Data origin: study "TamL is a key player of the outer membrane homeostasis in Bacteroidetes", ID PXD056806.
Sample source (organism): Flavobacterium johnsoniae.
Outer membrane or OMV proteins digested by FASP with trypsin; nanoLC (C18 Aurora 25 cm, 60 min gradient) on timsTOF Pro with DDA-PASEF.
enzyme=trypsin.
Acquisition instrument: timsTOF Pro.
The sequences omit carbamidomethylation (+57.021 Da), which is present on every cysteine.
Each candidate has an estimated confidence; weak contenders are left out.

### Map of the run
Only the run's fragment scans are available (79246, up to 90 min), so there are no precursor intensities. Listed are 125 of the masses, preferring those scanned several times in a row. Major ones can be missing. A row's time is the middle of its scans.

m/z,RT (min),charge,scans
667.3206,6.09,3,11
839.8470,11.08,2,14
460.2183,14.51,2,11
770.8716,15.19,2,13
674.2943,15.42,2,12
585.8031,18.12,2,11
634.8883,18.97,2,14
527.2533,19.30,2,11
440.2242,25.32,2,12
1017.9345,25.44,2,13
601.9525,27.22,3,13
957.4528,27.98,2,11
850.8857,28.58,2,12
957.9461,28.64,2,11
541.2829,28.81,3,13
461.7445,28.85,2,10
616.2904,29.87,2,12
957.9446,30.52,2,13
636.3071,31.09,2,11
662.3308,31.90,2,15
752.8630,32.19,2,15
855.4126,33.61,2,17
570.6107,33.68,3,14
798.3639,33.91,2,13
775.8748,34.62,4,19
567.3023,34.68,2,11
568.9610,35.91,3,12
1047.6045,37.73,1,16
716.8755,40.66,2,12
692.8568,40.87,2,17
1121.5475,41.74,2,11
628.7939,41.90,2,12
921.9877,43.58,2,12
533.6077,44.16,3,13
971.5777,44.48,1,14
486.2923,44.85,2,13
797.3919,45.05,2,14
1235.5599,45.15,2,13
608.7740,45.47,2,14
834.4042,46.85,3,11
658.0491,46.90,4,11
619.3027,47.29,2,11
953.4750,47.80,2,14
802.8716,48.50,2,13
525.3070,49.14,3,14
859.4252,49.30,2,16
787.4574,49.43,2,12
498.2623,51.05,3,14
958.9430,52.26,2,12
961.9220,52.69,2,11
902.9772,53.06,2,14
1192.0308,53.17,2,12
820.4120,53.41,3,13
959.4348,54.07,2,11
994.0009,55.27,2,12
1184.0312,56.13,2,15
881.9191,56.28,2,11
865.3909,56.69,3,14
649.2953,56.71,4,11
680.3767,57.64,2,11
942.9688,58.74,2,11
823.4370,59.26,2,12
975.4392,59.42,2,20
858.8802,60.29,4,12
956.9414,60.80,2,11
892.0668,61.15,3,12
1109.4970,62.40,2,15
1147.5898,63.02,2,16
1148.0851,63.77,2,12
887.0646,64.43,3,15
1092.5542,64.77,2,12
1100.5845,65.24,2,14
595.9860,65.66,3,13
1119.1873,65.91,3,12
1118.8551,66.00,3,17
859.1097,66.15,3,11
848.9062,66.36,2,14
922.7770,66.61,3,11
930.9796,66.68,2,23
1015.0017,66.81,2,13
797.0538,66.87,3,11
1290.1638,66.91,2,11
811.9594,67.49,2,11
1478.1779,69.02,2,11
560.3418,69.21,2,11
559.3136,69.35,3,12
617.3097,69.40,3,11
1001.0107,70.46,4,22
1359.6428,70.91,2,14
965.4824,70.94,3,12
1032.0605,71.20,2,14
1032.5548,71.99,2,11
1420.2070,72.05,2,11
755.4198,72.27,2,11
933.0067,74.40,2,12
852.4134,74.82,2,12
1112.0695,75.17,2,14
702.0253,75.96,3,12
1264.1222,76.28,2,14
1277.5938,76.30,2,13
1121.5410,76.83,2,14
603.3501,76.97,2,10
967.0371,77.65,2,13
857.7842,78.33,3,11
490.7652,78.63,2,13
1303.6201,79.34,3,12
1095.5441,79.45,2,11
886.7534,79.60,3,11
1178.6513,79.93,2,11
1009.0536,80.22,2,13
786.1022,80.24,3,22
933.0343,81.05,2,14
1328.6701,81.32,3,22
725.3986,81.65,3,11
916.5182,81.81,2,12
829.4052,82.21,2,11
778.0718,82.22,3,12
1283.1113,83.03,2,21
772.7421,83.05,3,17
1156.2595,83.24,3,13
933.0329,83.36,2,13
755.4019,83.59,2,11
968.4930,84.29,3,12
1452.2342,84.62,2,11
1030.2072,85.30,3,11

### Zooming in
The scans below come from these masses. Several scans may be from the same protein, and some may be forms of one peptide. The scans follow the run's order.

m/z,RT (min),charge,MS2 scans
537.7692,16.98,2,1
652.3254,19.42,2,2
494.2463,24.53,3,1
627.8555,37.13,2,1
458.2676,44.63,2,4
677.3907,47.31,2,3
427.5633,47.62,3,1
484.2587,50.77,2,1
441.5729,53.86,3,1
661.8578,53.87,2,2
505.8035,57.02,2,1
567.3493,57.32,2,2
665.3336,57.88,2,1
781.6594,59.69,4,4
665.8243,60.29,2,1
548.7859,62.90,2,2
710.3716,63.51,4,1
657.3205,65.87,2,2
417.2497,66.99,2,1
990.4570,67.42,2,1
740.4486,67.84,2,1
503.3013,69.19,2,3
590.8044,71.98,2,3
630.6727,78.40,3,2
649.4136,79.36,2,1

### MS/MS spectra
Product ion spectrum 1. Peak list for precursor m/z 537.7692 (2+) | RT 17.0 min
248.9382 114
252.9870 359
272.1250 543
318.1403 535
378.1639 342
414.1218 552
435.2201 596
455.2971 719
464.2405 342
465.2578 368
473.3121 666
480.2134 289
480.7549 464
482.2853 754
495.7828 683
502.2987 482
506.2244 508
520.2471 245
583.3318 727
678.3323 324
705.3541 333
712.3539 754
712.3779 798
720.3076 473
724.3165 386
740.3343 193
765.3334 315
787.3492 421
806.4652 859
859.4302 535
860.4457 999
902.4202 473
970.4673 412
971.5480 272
Peak assignments:
ion	m/z
y4-NH3+	465.2578
y8++	480.7549
y4+	482.2853
y5+	583.3318
y6+	712.3779
b7+	787.3492
y7+	859.4302
Peptide candidates:
1. NTFETHGLR (confidence 0.99)

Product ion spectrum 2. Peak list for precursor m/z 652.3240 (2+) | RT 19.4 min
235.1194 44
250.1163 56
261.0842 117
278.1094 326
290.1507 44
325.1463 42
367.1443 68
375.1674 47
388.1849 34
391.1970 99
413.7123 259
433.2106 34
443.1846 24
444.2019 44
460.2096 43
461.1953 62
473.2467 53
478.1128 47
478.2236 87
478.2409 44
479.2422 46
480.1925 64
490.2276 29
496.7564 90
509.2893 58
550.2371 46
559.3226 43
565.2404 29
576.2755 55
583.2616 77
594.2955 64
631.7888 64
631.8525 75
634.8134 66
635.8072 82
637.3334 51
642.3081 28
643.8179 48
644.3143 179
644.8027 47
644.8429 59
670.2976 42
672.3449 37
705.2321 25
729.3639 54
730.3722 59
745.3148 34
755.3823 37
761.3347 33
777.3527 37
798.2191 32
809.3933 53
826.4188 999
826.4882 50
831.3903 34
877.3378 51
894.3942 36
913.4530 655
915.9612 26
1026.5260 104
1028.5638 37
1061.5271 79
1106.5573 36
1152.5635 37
Peak assignments:
ion	m/z
internal HP	235.1194
a2+	250.1163
b2-NH3+	261.0842
b2+	278.1094
b3+	391.1970
y7++	413.7123
b4-NH3+	461.1953
b4+	478.2236
y4+	509.2893
internal PGYQH	583.2616
prec-NH3++	643.8179
y5+	672.3449
y6+	729.3639
b7-H2O+	777.3527
y7-NH3+	809.3933
y7+	826.4188
y8+	913.4530
y9+	1026.5260
Peptide candidates:
1. YNISPGYQHPK (confidence 0.99)

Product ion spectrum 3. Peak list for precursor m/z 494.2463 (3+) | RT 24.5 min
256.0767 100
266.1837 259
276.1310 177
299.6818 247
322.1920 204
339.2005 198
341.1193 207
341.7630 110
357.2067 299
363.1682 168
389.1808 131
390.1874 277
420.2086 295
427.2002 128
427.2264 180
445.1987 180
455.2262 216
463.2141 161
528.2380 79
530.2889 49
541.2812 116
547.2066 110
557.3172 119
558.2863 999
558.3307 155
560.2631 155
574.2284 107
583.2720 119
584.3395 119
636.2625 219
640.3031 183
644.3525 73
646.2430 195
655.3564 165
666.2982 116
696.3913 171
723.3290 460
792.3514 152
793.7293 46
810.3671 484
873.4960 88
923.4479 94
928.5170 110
Peak assignments:
ion	m/z
y4+	420.2086
b4+	445.1987
a5+	530.2889
b5+	558.2863
y5+	583.2720
y6+	666.2982
y7+	723.3290
y8-H2O+	792.3514
y8+	810.3671
y9+	923.4479
Peptide candidates:
1. SNKDLISGT[Dehydrated]YSDAK (confidence 0.90)

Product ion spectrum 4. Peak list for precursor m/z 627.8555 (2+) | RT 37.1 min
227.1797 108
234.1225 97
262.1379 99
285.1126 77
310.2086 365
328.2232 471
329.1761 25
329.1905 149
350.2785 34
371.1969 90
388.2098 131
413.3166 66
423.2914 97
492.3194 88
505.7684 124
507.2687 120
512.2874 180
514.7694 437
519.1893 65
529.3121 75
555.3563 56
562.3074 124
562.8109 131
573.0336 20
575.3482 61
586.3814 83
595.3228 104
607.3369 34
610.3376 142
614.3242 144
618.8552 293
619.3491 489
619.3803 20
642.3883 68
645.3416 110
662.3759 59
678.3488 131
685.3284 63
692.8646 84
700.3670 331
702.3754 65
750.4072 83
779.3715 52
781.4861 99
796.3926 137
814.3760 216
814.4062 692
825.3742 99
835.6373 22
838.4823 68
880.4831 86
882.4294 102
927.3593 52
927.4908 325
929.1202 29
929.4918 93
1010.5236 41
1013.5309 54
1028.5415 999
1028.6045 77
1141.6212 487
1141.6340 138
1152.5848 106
Peak assignments:
ion	m/z
b2+	227.1797
y2+	262.1379
b3-H2O+	310.2086
b3+	328.2232
b4-H2O+	423.2914
y9-H2O++	505.7684
y4+	512.2874
y9++	514.7694
b5+	555.3563
y10-H2O++	562.3074
y10-NH3++	562.8109
y5-H2O+	595.3228
prec-H2O++	618.8552
prec-NH3++	619.3491
b6+	642.3883
y6+	700.3670
y7-H2O+	796.3926
y7+	814.4062
y8+	927.4908
y9-H2O+	1010.5236
y9+	1028.5415
y10+	1141.6212
Peptide candidates:
1. ILTLNSTIHDK (confidence 0.99)

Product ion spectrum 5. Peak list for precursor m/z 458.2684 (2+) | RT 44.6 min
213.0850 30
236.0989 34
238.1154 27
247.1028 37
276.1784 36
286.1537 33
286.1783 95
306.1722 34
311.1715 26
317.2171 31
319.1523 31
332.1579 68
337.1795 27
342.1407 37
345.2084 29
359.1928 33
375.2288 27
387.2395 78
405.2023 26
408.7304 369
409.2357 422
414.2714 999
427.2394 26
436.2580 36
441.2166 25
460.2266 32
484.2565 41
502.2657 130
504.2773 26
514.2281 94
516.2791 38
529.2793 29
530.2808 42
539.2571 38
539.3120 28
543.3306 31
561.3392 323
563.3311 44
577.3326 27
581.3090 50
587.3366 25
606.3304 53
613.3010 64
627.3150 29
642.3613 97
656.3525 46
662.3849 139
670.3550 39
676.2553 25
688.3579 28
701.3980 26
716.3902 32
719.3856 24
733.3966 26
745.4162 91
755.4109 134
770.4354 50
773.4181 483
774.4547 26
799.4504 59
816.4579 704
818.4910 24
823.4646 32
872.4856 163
Peak assignments:
ion	m/z
y3+	317.2171
internal T[Dehydrated]TF	332.1579
y8++	408.7304
y4+	414.2714
b5-H2O+	484.2565
b5+	502.2657
y5+	561.3392
b6-H2O+	581.3090
y6+	662.3849
y7+	745.4162
y8+	816.4579
Peptide candidates:
1. VAT[Dehydrated]TFPGIK (confidence 0.85)

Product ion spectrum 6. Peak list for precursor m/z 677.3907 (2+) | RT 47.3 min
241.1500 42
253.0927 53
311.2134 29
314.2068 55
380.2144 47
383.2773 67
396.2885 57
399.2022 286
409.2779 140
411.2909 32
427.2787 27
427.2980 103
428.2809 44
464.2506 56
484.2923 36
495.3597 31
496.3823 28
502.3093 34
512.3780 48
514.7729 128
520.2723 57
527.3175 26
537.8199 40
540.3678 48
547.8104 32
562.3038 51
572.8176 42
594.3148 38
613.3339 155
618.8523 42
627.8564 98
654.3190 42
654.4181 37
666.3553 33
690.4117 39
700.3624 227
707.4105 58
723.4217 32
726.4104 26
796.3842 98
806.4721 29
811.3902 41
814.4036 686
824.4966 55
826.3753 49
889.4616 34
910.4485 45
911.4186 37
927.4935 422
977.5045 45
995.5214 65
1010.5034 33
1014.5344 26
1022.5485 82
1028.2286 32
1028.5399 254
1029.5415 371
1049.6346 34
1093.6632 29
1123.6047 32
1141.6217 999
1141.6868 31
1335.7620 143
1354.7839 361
Relative to scan 4, the neutral mass is about 99.07 Da heavier. The peaks in common include scan 4's y6+, y7+, y8+, y9+, y9++ and y10+. Moved by the same mass: that scan's b3+ to 427.2980 (b4+ here), b5+ to 654.4181 (b6+ here).
Peak assignments:
ion	m/z
internal HD	253.0927
y3+	399.2022
b4-H2O+	409.2779
b4+	427.2980
y8++	464.2506
a5+	512.3780
y9++	514.7729
b10-H2O++	537.8199
b5+	540.3678
y10-H2O++	562.3038
y5+	613.3339
y11-H2O++	618.8523
y11++	627.8564
b6+	654.4181
y6+	700.3624
y7-H2O+	796.3842
y7+	814.4036
b8-H2O+	824.4966
y8-NH3+	910.4485
y8+	927.4935
y9+	1028.5399
y10-H2O+	1123.6047
y10+	1141.6217
Peptide candidates:
1. VILTLNSTIHDK (confidence 0.99)

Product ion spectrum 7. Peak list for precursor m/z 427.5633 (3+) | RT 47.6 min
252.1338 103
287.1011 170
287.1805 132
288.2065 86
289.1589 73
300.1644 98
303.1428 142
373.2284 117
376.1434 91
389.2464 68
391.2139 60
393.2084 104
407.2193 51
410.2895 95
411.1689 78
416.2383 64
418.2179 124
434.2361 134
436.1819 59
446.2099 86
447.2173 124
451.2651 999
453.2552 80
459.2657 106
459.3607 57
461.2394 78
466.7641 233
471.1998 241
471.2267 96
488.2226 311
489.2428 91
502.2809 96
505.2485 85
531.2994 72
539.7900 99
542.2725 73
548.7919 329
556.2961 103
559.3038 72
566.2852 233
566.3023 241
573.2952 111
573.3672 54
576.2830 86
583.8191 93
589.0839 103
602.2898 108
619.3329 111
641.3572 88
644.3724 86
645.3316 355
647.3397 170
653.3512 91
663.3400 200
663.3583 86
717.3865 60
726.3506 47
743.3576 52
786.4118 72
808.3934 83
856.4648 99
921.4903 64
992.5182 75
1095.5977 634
Peak assignments:
ion	m/z
y2+	288.2065
y3-NH3+	434.2361
y3+	451.2651
y7++	466.7641
b4-NH3+	488.2226
b4+	505.2485
y8-NH3++	539.7900
y4+	566.2852
y9++	583.8191
y5-H2O+	645.3316
y5+	663.3400
y8+	1095.5977
Peptide candidates:
1. NAYRIPDYIR (confidence 0.99)

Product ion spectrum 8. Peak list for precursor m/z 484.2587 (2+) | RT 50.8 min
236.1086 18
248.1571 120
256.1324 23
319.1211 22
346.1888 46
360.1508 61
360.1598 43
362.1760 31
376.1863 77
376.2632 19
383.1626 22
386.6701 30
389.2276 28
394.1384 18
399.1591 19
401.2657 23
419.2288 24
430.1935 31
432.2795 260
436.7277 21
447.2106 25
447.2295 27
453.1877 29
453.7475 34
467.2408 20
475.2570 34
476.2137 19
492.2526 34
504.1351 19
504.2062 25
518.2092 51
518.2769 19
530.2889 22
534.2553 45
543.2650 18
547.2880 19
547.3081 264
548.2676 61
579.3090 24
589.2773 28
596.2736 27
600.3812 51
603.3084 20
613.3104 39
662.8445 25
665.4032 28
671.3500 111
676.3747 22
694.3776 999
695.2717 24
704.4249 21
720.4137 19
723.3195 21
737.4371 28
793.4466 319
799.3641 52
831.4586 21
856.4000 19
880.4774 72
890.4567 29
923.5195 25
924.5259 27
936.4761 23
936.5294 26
Peak assignments:
ion	m/z
y2+	248.1571
b3-H2O+	256.1324
internal FDI	376.1863
y4+	432.2795
prec-H2O++	475.2570
y5+	547.3081
y6+	694.3776
y7+	793.4466
y8+	880.4774
Peptide candidates:
1. SSVFDIATK (confidence 0.99)

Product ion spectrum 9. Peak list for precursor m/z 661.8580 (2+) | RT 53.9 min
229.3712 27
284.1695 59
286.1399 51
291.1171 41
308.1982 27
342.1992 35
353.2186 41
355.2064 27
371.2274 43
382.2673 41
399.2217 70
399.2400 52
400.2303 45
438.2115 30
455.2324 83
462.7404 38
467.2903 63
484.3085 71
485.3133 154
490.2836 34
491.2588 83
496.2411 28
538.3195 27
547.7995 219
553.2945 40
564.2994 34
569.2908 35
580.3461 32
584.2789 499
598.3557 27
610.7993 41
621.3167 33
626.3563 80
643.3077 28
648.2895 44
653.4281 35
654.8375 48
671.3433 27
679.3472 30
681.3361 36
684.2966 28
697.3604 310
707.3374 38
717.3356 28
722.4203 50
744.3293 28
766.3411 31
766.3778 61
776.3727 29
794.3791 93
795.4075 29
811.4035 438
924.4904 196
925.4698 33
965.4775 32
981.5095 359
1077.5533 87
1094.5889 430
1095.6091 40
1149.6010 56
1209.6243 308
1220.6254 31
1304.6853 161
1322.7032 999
Peak assignments:
ion	m/z
y2+	284.1695
internal DIG	286.1399
b3+	342.1992
a4+	371.2274
b4+	399.2217
y4-NH3+	438.2115
y4+	455.2324
y8++	462.7404
y9++	491.2588
y10++	547.7995
y5+	584.2789
a6+	598.3557
b6+	626.3563
y6-H2O+	679.3472
y6+	697.3604
b7-NH3+	722.4203
y7-NH3+	794.3791
y7+	811.4035
y8+	924.4904
y9+	981.5095
y10-NH3+	1077.5533
y10+	1094.5889
y11+	1209.6243
prec+	1322.7032
Peptide candidates:
1. LDIGINIEGNHK (confidence 0.50)
2. LDIGLNIEGNHK (confidence 0.50)
I/L variants: identical fragment masses.

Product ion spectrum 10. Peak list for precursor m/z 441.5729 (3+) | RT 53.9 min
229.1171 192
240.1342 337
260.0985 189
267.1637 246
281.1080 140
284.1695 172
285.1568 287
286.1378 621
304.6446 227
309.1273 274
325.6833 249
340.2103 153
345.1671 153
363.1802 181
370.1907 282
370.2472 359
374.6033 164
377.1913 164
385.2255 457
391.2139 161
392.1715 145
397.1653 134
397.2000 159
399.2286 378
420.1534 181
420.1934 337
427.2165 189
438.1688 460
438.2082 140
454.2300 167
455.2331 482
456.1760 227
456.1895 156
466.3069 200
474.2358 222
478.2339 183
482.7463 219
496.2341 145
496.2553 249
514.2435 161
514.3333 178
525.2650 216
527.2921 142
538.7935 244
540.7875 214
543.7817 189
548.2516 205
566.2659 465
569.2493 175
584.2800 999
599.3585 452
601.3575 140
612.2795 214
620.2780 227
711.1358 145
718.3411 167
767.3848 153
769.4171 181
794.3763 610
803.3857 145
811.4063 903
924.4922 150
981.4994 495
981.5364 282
Peak assignments:
ion	m/z
b2+	229.1171
y2+	284.1695
internal GIN	285.1568
internal DIG	286.1378
internal GNH	309.1273
y7-H2O++	397.2000
b4+	399.2286
internal EGNH	438.1688
y4-NH3+	438.2082
y8-NH3++	454.2300
y4+	455.2331
y9-NH3++	482.7463
y10-H2O++	538.7935
y5-H2O+	566.2659
y5+	584.2800
y7-NH3+	794.3763
y7+	811.4063
y8+	924.4922
y9+	981.4994
Peptide candidates:
1. LDIGINIEGNHK (confidence 0.50)
2. LDIGLNIEGNHK (confidence 0.50)
I/L variants: identical fragment masses.

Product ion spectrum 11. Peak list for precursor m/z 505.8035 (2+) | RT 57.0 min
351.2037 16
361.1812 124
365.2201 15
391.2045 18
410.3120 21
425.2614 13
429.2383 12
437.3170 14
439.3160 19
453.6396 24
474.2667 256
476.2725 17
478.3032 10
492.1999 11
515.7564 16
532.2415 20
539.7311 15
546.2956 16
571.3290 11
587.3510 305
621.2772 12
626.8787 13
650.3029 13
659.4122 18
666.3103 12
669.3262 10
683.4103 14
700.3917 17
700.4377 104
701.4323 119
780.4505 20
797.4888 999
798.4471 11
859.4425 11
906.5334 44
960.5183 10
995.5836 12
Peak assignments:
ion	m/z
y3+	361.1812
y4+	474.2667
y5+	587.3510
y6-NH3+	683.4103
y6+	700.4377
y7+	797.4888
Peptide candidates:
1. NVPLILGER (confidence 0.99)

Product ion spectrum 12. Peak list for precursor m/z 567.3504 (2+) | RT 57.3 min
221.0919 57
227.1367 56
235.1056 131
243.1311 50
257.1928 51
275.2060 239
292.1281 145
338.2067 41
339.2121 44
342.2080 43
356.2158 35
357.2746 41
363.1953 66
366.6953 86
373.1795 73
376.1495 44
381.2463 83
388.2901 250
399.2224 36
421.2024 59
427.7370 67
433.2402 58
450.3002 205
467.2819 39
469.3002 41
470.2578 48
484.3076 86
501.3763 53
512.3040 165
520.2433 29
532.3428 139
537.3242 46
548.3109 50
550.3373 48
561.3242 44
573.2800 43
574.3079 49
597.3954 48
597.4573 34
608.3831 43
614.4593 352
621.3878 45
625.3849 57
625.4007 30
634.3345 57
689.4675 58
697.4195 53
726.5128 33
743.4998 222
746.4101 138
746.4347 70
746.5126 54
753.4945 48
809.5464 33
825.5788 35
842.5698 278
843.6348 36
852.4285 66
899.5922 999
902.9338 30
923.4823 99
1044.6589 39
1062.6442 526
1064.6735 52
Peak assignments:
ion	m/z
internal YG	221.0919
b2+	235.1056
internal EL	243.1311
y2+	275.2060
b3+	292.1281
internal ELL-H2O	338.2067
internal ELL	356.2158
y3+	388.2901
internal GVEL	399.2224
y8++	450.3002
internal ELLL	469.3002
y4+	501.3763
b5+	520.2433
y5+	614.4593
y6+	743.4998
b7+	746.4101
y7+	842.5698
y8+	899.5922
y9-H2O+	1044.6589
y9+	1062.6442
Peptide candidates:
1. AYGVELLLKK (confidence 0.99)

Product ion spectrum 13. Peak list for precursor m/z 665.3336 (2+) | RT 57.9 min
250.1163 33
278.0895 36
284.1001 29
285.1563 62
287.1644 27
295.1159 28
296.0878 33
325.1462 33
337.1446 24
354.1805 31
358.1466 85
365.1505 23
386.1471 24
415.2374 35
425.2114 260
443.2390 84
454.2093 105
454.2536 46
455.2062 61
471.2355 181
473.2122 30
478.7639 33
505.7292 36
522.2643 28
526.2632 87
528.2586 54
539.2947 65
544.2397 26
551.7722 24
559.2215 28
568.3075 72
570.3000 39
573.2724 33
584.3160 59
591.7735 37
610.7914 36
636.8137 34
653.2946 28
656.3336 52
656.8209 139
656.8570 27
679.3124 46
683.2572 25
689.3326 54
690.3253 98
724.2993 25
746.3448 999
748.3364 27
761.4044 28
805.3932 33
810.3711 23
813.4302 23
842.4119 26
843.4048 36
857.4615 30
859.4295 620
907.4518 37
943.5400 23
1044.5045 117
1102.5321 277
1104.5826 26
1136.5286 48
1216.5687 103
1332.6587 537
Peak assignments:
ion	m/z
b3+	285.1563
y3+	425.2114
a4+	443.2390
b4-NH3+	454.2093
b4+	471.2355
y4+	526.2632
y9++	551.7722
b5+	584.3160
prec-H2O++	656.3336
prec-NH3++	656.8209
y5+	689.3326
y6+	746.3448
y7-NH3+	842.4119
y7+	859.4295
y9+	1102.5321
y10+	1216.5687
Peptide candidates:
1. LNGWIGYTYSR (confidence 0.80)
2. LNGWLGYTYSR (confidence 0.15)
I/L variants: identical fragment masses.

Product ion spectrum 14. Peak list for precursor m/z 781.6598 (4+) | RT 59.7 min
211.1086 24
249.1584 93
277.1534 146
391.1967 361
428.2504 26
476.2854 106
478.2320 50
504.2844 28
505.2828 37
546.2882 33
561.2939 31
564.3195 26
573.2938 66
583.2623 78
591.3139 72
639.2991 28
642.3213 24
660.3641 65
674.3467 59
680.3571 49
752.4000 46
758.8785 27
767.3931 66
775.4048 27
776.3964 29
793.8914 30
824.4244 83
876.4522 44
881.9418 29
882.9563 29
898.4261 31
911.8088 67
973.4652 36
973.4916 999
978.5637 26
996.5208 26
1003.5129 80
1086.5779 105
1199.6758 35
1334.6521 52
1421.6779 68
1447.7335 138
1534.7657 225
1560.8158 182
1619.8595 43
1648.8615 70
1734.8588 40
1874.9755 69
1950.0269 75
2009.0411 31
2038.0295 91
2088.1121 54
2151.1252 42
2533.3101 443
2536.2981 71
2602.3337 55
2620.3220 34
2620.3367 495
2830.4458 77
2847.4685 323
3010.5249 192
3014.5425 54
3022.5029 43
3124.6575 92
Peak assignments:
ion	m/z
a2+	249.1584
b2+	277.1534
b3+	391.1967
internal NSLL	428.2504
a4+	476.2854
internal YNIS	478.2320
b4+	504.2844
y13+++	505.2828
y4+	561.2939
b5-H2O+	573.2938
internal PGYQH	583.2623
b5+	591.3139
b17+++	642.3213
y5+	660.3641
y6+	775.4048
y7+	876.4522
y24+++	911.8088
y8+	973.4916
y9+	1086.5779
y10+	1199.6758
b18+	2038.0295
y18+	2088.1121
b19+	2151.1252
y22+	2533.3101
y23-H2O+	2602.3337
y23+	2620.3367
y25-NH3+	2830.4458
y25+	2847.4685
y26+	3010.5249
Peptide candidates:
1. LYNISPGYQHPKDPNSLLIPTDVEKER (confidence 0.99)

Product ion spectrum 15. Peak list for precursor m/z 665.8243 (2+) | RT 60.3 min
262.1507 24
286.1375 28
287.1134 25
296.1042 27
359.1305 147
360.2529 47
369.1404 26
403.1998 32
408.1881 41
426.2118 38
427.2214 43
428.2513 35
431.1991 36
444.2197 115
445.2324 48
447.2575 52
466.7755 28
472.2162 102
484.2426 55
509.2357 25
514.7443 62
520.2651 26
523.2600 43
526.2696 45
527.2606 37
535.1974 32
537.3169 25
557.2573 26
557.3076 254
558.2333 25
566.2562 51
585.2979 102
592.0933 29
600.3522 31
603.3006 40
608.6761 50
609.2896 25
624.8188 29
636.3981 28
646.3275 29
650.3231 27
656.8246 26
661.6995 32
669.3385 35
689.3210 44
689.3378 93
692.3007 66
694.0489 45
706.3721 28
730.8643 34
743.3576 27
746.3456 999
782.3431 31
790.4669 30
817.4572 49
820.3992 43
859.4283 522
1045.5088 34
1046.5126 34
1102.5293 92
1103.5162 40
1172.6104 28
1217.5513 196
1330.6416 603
Peak assignments:
ion	m/z
y2+	262.1507
b3+	286.1375
y3-NH3+	408.1881
a4+	444.2197
b4+	472.2162
y4-NH3+	509.2357
y8-NH3++	514.7443
y8++	523.2600
y4+	526.2696
a5+	557.3076
b5+	585.2979
y10++	609.2896
prec-H2O++	656.8246
y5+	689.3210
y6+	746.3456
y7+	859.4283
y8+	1045.5088
y8+ M+1	1046.5126
y9+	1102.5293
y10+	1217.5513
prec+	1330.6416
Peptide candidates:
1. LN[Deamidated]GWIGYTYSR (confidence 0.98)

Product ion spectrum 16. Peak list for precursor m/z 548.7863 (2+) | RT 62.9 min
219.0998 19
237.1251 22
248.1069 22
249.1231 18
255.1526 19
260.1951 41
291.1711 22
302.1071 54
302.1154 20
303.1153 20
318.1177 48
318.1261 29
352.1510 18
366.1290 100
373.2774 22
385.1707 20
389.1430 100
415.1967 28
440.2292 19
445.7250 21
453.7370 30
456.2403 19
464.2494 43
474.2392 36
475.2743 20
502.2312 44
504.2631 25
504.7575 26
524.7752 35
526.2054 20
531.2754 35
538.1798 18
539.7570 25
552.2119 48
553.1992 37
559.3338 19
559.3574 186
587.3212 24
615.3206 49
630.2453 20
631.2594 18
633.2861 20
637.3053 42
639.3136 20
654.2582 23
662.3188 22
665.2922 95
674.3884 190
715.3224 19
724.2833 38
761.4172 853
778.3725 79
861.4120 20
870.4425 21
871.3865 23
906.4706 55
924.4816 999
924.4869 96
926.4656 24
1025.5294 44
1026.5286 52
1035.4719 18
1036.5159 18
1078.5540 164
Peak assignments:
ion	m/z
y2+	260.1951
internal TYS	352.1510
internal YSD	366.1290
y3+	373.2774
internal SDW	389.1430
internal DWI	415.1967
y7-H2O++	453.7370
internal SDWI	502.2312
y8-H2O++	504.2631
y8-NH3++	504.7575
y4+	559.3574
y5+	674.3884
b6+	724.2833
y6+	761.4172
y7-H2O+	906.4706
y7+	924.4816
y8+	1025.5294
y8+ M+1	1026.5286
Peptide candidates:
1. ATYSDWILK (confidence 0.99)

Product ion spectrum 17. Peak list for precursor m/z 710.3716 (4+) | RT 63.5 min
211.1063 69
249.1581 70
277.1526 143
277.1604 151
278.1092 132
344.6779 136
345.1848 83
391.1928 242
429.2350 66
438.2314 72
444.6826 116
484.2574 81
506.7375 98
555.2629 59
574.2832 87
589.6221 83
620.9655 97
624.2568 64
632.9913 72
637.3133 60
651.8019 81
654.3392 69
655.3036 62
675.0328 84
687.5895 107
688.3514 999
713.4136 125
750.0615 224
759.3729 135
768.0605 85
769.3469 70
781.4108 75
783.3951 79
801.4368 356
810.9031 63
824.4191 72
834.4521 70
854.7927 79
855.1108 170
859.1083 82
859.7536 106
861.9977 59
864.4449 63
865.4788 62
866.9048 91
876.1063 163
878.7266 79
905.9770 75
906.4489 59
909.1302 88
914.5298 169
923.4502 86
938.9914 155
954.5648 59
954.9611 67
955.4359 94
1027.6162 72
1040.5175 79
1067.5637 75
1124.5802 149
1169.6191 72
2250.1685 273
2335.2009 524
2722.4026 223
Relative to scan 14, the neutral mass is about 285.15 Da lighter. Recurring here: that scan's b2+ and b3+. Shifted by that mass: that scan's y8+ to 688.3514 (y6+ here), y9+ to 801.4368 (y7+ here), y10+ to 914.5298 (y8+ here), y23+ to 2335.2009 (y21+ here).
Peak assignments:
ion	m/z
a2+	249.1581
b2+	277.1526
y6++	344.6779
b3+	391.1928
internal PKDP	438.2314
b5-NH3+	574.2832
y6+	688.3514
b20+++	750.0615
y7+	801.4368
y23+++	854.7927
b23+++	855.1108
b16++	906.4489
y24+++	909.1302
y8+	914.5298
y9+	1027.6162
b19-NH3++	1067.5637
b20++	1124.5802
y21+	2335.2009
Peptide candidates:
1. LYNISPGYQHPKDPNSLLIPTDVEK (confidence 0.90)

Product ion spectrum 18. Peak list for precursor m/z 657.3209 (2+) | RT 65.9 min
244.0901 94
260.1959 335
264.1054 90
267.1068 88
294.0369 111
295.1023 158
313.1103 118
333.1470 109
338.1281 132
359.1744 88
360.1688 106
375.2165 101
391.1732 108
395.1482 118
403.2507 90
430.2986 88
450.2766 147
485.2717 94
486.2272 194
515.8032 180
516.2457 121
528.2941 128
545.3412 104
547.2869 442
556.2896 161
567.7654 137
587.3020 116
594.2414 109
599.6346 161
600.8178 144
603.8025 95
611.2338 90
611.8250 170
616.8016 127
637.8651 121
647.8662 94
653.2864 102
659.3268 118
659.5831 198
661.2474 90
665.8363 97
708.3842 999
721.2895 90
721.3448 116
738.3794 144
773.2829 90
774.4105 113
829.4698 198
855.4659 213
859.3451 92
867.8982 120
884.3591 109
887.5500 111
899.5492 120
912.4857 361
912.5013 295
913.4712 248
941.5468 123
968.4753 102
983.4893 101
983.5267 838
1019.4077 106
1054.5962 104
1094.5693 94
Peak assignments:
ion	m/z
y2+	260.1959
b3-H2O+	313.1103
y4+	430.2986
y5-NH3+	528.2941
y10-H2O++	547.2869
y10++	556.2896
y6+	708.3842
y7+	855.4659
b8+	884.3591
y8+	912.4857
y9+	983.5267
y10-NH3+	1094.5693
Peptide candidates:
1. N[Deamidated]SQAGFYDGIIK (confidence 0.45)
2. N[Deamidated]SQAGFYDGILK (confidence 0.45)
3. NSQ[Deamidated]AGFYDGIIK (confidence 0.10)

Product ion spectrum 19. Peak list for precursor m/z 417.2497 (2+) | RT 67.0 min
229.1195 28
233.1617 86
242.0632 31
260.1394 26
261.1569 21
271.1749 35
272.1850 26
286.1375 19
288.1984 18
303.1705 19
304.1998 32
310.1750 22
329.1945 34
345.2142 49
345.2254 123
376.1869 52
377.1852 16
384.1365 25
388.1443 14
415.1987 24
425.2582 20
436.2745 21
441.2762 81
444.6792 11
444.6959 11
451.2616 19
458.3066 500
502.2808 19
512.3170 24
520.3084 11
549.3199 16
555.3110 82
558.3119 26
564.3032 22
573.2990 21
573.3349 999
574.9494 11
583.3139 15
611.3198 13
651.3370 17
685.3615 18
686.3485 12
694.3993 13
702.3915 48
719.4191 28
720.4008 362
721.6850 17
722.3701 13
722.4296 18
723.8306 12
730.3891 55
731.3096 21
Peak assignments:
ion	m/z
internal DL	229.1195
a2+	233.1617
b2+	261.1569
y2-NH3+	271.1749
internal DLG	286.1375
y2+	288.1984
y3+	345.2254
b3+	376.1869
y4-NH3+	441.2762
y4+	458.3066
y5+	573.3349
y6-H2O+	702.3915
y6+	720.4008
Peptide candidates:
1. LFDLGLR (confidence 0.99)

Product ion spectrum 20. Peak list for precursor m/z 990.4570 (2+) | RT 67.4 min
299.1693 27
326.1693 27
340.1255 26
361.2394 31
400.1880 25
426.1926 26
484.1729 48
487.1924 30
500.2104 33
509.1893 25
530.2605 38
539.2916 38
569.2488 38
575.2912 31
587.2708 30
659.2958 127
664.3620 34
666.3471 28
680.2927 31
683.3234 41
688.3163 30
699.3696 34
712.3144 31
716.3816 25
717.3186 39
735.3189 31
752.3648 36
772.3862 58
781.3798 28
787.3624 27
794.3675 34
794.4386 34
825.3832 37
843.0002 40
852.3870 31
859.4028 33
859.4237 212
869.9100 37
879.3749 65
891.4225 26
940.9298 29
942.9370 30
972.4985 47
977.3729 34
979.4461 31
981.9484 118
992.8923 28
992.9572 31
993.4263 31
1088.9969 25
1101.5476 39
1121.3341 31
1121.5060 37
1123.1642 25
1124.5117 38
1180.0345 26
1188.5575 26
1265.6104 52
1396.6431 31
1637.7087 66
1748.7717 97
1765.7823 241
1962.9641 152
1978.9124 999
Peak assignments:
ion	m/z
b3-NH3+	326.1693
y4+	530.2605
b5-H2O+	569.2488
b5+	587.2708
y5+	659.2958
y11-H2O++	688.3163
y6+	772.3862
y7+	859.4237
b7+	879.3749
y8+	972.4985
prec-NH3++	981.9484
y9+	1101.5476
b9+	1121.5060
y13+	1637.7087
y14-NH3+	1748.7717
y14+	1765.7823
Peptide candidates:
1. TLQDEEYEISLEGYYK (confidence 0.99)

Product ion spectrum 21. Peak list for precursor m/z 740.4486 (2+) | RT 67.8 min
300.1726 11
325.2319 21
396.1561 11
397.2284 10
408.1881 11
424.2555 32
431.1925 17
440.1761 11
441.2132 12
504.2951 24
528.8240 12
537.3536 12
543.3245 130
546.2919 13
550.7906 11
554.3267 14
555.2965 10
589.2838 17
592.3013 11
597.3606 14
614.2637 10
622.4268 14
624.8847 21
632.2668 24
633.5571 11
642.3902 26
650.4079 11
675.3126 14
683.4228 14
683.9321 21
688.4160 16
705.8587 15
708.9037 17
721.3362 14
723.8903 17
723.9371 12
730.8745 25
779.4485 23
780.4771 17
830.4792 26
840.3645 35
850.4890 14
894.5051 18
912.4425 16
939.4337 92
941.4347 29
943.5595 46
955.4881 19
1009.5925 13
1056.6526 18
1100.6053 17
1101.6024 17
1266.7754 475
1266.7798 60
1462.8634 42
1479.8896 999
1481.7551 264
Relative to scan 11, the neutral mass is about 469.29 Da heavier. Moved by the same mass: scan 11's y3+ to 830.4792 (y7+ here), y4+ to 943.5595 (y8+ here), y5+ to 1056.6526 (y9+ here), y7+ to 1266.7798 (y11+ here).
Peak assignments:
ion	m/z
b4+	424.2555
y9++	528.8240
y11-H2O++	624.8847
y12++	683.4228
y7+	830.4792
y8+	943.5595
y9+	1056.6526
y11+	1266.7798
prec+	1479.8896
Peptide candidates:
1. NVPLILGERDILK (confidence 0.90)

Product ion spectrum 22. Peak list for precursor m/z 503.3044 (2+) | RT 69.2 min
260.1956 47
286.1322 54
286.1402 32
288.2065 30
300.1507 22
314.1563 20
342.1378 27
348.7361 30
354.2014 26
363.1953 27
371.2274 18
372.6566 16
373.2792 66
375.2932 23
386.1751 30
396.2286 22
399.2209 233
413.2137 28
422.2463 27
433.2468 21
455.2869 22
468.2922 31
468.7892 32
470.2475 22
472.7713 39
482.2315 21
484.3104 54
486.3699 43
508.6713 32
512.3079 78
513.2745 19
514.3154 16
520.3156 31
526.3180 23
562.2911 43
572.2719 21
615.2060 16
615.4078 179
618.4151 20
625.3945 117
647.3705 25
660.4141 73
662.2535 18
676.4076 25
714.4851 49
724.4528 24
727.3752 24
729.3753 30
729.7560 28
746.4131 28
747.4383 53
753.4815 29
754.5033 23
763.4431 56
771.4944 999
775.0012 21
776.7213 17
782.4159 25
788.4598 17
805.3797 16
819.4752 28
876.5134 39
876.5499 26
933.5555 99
Compared with scan 12, the neutral mass is about 128.09 Da lighter. Shared peaks include scan 12's b7+. Moved by the same mass: that scan's y3+ to 260.1956 (y2+ here), y4+ to 373.2792 (y3+ here), y5+ to 486.3699 (y4+ here), y6+ to 615.4078 (y5+ here), y7+ to 714.4851 (y6+ here).
Peak assignments:
ion	m/z
y2+	260.1956
internal GVE	286.1402
y6-H2O++	348.7361
y3+	373.2792
internal GVEL	399.2209
internal VELL	455.2869
y4+	486.3699
y5+	615.4078
y6+	714.4851
b7+	746.4131
y7-H2O+	753.4815
y7+	771.4944
Peptide candidates:
1. AYGVELLLK (confidence 0.99)

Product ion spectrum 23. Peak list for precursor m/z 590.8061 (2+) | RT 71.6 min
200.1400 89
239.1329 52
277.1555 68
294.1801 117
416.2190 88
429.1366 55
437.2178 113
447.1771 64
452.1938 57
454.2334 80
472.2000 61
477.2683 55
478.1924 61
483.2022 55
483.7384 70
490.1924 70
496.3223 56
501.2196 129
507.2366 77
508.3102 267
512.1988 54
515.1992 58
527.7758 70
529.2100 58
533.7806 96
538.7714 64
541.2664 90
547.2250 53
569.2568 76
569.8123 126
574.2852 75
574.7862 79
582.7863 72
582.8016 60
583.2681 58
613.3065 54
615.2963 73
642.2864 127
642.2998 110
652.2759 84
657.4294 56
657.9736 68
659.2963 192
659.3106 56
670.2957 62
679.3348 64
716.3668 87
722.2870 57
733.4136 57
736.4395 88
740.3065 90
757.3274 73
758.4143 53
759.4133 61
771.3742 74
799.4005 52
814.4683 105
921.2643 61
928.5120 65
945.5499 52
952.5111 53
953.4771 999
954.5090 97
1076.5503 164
Peak assignments: -
Peptide candidates: unassigned

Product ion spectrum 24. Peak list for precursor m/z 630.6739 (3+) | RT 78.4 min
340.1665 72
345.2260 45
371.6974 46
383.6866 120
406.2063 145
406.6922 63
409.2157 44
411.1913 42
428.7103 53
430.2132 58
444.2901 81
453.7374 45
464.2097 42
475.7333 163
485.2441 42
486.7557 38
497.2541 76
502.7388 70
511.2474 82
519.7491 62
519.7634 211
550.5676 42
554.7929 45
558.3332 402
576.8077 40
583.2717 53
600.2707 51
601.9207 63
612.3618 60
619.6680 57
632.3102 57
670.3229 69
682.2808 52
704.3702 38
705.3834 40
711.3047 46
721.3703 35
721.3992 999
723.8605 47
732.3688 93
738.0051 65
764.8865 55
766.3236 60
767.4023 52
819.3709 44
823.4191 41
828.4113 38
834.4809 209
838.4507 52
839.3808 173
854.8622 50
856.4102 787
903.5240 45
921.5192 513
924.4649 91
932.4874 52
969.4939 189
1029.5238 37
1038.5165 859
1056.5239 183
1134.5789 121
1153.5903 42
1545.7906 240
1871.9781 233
Peak assignments:
ion	m/z
y3+	345.2260
b4+	409.2157
b7++	428.7103
y4+	444.2901
b8++	485.2441
b9-H2O++	519.7634
y5+	558.3332
y6-NH3+	704.3702
y6+	721.3992
b12++	723.8605
b13-NH3++	764.8865
a7+	828.4113
y7+	834.4809
b7-NH3+	839.3808
b7+	856.4102
y8+	921.5192
b8+	969.4939
b9-H2O+	1038.5165
b9+	1056.5239
b13+	1545.7906
Peptide candidates:
1. LAHSFWNISIYNVLGR (confidence 0.99)

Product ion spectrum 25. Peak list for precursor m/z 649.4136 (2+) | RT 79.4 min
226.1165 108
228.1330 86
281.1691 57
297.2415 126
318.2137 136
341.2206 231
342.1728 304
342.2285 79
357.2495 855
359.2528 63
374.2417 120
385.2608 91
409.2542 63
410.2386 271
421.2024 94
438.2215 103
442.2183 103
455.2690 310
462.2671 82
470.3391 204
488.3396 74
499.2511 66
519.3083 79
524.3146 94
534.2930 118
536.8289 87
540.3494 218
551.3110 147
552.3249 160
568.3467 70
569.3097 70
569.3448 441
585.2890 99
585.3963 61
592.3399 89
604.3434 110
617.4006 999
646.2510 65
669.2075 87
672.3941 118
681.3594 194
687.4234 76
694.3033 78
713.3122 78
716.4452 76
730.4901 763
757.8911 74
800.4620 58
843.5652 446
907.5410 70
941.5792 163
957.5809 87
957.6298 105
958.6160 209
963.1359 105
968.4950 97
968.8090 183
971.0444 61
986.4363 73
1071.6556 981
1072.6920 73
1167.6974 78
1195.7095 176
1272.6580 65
Peak assignments:
ion	m/z
internal IN	228.1330
b3+	341.2206
y3+	357.2495
internal LIF	374.2417
b4+	455.2690
y4+	470.3391
a5+	540.3494
b5-NH3+	551.3110
b5+	568.3467
y5+	617.4006
y6+	730.4901
y7+	843.5652
b8+	941.5792
y8+	957.6298
y9+	1071.6556
y10-NH3+	1167.6974
Peptide candidates:
1. LINNLIFIPIK (confidence 0.80)
2. LLNNLIFIPIK (confidence 0.20)
I/L variants: identical fragment masses.

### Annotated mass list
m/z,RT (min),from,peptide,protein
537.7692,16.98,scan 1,NTFETHGLR,Aspartyl protease (A0A1M5NHJ5)
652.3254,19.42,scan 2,YNISPGYQHPK,"TonB-dependent receptor, plug (A5FJZ8)"
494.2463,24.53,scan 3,SNKDLISGT[Dehydrated]YSDAK,"TonB-dependent receptor, plug (A5FJZ8)"
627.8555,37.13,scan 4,ILTLNSTIHDK,"TonB-dependent receptor, plug (A5FJZ8)"
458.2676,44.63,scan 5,VAT[Dehydrated]TFPGIK,"TonB-dependent receptor, plug (A5FJZ8)"
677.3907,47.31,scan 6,VILTLNSTIHDK,"TonB-dependent receptor, plug (A5FJZ8)"
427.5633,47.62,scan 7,NAYRIPDYIR,"TonB-dependent receptor, plug (A5FJZ8)"
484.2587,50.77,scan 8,SSVFDIATK,"TonB-dependent receptor, plug (A5FJZ8)"
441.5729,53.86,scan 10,LDIGINIEGNHK (I or L uncertain),"TonB-dependent receptor, plug (A5FJZ8)"
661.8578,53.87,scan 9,LDIGINIEGNHK (I or L uncertain),"TonB-dependent receptor, plug (A5FJZ8)"
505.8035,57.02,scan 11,NVPLILGER,"TonB-dependent receptor, plug (A5FJZ8)"
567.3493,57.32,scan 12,AYGVELLLKK,"TonB-dependent receptor, plug (A5FJZ8)"
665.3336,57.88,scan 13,LNGWIGYTYSR (I or L uncertain),"TonB-dependent receptor, plug (A5FJZ8)"
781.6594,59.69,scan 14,LYNISPGYQHPKDPNSLLIPTDVEKER,"TonB-dependent receptor, plug (A5FJZ8)"
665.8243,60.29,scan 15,LN[Deamidated]GWIGYTYSR,"TonB-dependent receptor, plug (A5FJZ8)"
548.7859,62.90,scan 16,ATYSDWILK,"TonB-dependent receptor, plug (A5FJZ8)"
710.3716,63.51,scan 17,LYNISPGYQHPKDPNSLLIPTDVEK,"TonB-dependent receptor, plug (A5FJZ8)"
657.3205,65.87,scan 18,N[Deamidated]SQAGFYDGIIK (site uncertain),"TonB-dependent receptor, plug (A5FJZ8)"
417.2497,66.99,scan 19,LFDLGLR,"TonB-dependent receptor, plug (A5FJZ8)"
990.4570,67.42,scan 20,TLQDEEYEISLEGYYK,"TonB-dependent receptor, plug (A5FJZ8)"
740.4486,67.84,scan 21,NVPLILGERDILK,"TonB-dependent receptor, plug (A5FJZ8)"
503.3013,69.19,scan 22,AYGVELLLK,"TonB-dependent receptor, plug (A5FJZ8)"
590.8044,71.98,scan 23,not assigned,-
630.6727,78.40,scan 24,LAHSFWNISIYNVLGR,"TonB-dependent receptor, plug (A5FJZ8)"
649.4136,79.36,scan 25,LINNLIFIPIK (I or L uncertain),Aspartyl protease (A0A1M5NHJ5)

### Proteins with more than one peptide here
- Scans 1 and 25: 2 peptides of Aspartyl protease (SAMN05444388_10512, A0A1M5NHJ5). These scans cover residues 38-48 and 103-111 of its 444 residues.
- Scans 2, 3, 4, 5, 6, 7, 8, 9, 10, 11, 12, 13, 14, 15, 16, 17, 18, 19, 20, 21, 22 and 24: 20 peptides of TonB-dependent receptor, plug (Fjoh_1438, A5FJZ8). These scans cover residues 59-72, 95-106, 277-298, 363-371, 410-418, 427-438, 545-571, 590-596, 704-719, 750-759, 764-774, 851-872 and 876-891 of its 928 residues.